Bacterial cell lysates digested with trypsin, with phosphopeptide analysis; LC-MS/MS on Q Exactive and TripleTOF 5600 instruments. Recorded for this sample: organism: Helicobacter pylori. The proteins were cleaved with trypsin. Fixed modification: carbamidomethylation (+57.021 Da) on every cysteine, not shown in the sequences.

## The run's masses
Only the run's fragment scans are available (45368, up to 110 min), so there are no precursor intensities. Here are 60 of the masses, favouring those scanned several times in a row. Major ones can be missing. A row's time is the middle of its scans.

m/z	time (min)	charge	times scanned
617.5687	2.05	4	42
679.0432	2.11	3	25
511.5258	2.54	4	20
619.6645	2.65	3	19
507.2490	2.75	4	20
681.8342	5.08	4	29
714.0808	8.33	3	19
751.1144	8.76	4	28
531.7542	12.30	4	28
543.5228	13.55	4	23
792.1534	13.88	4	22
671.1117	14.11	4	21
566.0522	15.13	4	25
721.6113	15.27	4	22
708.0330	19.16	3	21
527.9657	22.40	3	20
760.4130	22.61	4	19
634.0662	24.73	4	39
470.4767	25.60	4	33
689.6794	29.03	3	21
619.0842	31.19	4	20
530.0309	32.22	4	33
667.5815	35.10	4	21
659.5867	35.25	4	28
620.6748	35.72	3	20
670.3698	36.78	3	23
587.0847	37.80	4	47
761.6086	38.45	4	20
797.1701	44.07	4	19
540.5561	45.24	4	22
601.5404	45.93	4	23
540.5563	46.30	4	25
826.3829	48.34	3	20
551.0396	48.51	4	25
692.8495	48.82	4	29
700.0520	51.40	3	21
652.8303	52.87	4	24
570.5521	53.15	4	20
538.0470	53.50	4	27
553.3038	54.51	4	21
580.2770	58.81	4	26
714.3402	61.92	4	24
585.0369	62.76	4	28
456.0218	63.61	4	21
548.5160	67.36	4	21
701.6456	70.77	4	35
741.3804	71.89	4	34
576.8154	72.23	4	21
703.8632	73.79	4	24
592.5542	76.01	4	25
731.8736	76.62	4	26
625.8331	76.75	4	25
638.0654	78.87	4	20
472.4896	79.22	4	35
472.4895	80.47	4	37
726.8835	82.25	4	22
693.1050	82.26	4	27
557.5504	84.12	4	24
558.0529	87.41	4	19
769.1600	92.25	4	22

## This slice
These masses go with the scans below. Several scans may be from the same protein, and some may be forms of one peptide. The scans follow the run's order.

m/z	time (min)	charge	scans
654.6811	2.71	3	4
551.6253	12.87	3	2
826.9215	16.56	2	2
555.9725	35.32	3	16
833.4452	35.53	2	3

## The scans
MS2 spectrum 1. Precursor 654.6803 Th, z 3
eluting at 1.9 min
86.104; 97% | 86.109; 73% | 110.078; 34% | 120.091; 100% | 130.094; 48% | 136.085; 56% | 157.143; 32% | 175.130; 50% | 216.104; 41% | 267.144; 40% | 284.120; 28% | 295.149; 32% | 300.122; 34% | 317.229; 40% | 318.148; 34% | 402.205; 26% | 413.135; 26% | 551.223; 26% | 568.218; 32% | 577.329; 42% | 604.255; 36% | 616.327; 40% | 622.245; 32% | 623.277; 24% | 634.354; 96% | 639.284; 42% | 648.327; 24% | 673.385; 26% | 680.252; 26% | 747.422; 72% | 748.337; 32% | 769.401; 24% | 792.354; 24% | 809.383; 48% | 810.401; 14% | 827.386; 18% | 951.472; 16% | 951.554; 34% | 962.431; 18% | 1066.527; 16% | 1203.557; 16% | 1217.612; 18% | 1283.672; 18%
Peptide: EDLNNAGLIAGFIGPYGLK, probable
What each peak is:
317.229  y3
318.148  int. GPY
568.218  b5-H2O
577.329  y5
634.354  y6
639.284  b6-H2O
747.422  y7
809.383  b8-H2O
827.386  b8
951.554  y9

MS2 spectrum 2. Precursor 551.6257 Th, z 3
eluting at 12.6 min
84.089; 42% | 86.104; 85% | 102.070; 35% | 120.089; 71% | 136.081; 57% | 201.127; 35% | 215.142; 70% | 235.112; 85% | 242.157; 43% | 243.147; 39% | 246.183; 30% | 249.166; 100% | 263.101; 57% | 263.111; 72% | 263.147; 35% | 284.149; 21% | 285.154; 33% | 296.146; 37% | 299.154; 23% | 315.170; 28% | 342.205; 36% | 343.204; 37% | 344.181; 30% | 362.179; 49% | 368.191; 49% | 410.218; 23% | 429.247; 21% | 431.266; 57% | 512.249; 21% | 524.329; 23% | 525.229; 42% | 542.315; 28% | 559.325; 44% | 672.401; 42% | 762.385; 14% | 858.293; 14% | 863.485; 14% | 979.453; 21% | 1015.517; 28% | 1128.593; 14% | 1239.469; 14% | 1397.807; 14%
Peptide: DFVYIEDVIQANVK, confident
What each peak is:
235.112  a2
246.183  y2
263.101  b2
285.154  int. ANV
343.204  y3-NH3
362.179  b3
431.266  y4
525.229  b4
559.325  y5
672.401  y6
1015.517  y9
1128.593  y10

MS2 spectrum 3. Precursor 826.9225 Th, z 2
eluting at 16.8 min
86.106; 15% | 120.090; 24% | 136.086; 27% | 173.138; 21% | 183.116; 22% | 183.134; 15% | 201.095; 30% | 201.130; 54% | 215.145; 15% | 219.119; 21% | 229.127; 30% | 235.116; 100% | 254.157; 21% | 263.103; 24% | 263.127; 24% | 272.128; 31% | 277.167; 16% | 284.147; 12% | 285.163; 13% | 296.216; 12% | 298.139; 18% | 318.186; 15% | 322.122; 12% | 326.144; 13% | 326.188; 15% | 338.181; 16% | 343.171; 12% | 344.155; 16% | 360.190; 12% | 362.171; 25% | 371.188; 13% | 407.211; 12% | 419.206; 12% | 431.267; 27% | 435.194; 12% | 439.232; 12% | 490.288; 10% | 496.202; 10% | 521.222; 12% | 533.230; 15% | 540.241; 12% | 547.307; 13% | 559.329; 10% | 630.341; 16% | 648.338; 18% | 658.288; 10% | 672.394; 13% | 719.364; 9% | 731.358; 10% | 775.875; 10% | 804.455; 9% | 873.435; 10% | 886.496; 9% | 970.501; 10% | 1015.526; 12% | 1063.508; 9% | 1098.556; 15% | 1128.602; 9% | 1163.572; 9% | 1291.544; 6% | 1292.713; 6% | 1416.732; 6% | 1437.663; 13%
The same neutral mass as scan 2, at another charge, but 4 min later. Shared peaks include scan 2's b2, b3, y4, y5, y6, y9 and y10.
Peptide: DFVYIEDVIQANVK, confident
What each peak is:
235.116  a2
263.103  b2
344.155  b3-H2O
362.171  b3
431.267  y4
521.222  int. YIED
559.329  y5
672.394  y6
886.496  y8
1015.526  y9
1128.602  y10

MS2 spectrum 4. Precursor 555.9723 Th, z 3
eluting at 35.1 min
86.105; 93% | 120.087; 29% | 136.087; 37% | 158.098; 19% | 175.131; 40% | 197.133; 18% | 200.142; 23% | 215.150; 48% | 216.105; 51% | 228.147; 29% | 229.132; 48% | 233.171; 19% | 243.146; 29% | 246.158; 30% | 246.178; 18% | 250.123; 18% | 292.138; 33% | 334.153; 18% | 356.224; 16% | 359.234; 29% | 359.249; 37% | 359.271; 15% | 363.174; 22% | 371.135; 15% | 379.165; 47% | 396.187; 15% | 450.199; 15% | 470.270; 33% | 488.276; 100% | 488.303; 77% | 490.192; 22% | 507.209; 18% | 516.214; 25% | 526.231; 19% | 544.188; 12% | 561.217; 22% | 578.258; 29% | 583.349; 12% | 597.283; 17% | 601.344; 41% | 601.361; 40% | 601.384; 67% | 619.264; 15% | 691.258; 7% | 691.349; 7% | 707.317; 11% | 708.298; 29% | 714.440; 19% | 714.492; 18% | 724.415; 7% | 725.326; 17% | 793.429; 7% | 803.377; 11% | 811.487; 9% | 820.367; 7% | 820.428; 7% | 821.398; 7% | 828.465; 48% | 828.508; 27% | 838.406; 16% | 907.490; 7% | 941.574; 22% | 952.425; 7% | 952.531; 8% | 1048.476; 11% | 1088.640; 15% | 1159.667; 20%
Peptide: TNYQAFLNLLEIAR, confident
What each peak is:
158.098  y1-NH3
216.105  b2
228.147  y2-H2O
229.132  y2-NH3
246.158  y2
359.234  y3
379.165  b3
470.270  y4-H2O
488.276  y4
490.192  b4-NH3
507.209  b4
561.217  b5-NH3
578.258  b5
583.349  y5-H2O
601.361  y5
707.317  b6-H2O
708.298  b6-NH3
714.440  y6
725.326  b6
811.487  y7-NH3
820.428  b7-H2O
821.398  b7-NH3
828.508  y7
838.406  b7
941.574  y8
952.425  b8
1048.476  b9-NH3
1088.640  y9
1159.667  y10

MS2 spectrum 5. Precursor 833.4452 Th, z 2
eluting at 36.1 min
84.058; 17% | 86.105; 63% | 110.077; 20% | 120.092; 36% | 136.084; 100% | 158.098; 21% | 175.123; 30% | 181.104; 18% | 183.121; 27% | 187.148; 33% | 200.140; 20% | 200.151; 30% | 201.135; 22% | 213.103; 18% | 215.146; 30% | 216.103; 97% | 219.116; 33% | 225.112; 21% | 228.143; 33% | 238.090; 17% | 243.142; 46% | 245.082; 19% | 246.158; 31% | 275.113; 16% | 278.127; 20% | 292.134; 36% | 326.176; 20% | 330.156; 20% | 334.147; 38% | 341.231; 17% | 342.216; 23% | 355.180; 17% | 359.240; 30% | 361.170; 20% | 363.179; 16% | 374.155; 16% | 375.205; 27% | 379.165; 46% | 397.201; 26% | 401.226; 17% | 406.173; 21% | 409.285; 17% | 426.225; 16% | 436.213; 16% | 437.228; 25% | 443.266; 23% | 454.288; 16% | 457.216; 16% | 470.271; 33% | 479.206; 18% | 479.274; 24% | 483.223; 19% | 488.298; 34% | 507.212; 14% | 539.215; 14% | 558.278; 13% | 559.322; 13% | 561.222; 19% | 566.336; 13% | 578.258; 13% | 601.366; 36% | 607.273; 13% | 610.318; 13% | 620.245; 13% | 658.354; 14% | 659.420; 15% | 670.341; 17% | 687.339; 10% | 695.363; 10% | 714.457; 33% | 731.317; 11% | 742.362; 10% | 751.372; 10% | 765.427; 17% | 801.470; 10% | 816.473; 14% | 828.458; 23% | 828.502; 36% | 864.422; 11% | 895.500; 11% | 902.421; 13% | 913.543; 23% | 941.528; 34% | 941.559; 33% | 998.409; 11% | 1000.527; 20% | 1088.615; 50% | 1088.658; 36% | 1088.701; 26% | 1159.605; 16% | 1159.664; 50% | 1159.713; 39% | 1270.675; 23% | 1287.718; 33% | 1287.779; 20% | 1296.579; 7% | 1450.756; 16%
Same neutral mass as scan 4, in a different charge state. The peaks in common include that scan's b5, y2, y3, y5, y7, y8, y9 and y10.
Peptide: TNYQAFLNLLEIAR, confident
What each peak is:
158.098  y1-NH3
175.123  y1
216.103  b2
228.143  y2-H2O
246.158  y2
341.231  y3-H2O
342.216  y3-NH3
359.240  y3
375.205  int. FLN
379.165  b3
406.173  int. NYQ
470.271  y4-H2O
488.298  y4
507.212  b4
561.222  b5-NH3
578.258  b5
601.366  y5
714.457  y6
828.502  y7
941.559  y8
1088.658  y9
1159.664  y10
1270.675  y11-NH3
1287.718  y11
1450.756  y12

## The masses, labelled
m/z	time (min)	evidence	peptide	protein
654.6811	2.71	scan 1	EDLNNAGLIAGFIGPYGLK	proS
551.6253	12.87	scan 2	DFVYIEDVIQANVK	rfaD
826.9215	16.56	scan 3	DFVYIEDVIQANVK	rfaD
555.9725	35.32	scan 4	TNYQAFLNLLEIAR	rfaD
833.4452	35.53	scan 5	TNYQAFLNLLEIAR	rfaD

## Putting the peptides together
- Scans 2, 3, 4 and 5: 2 peptides of ADP-glyceromanno-heptose 6-epimerase (rfaD, A0ABD7CDC5). These scans cover residues 114-127 and 228-241 of its 330 residues.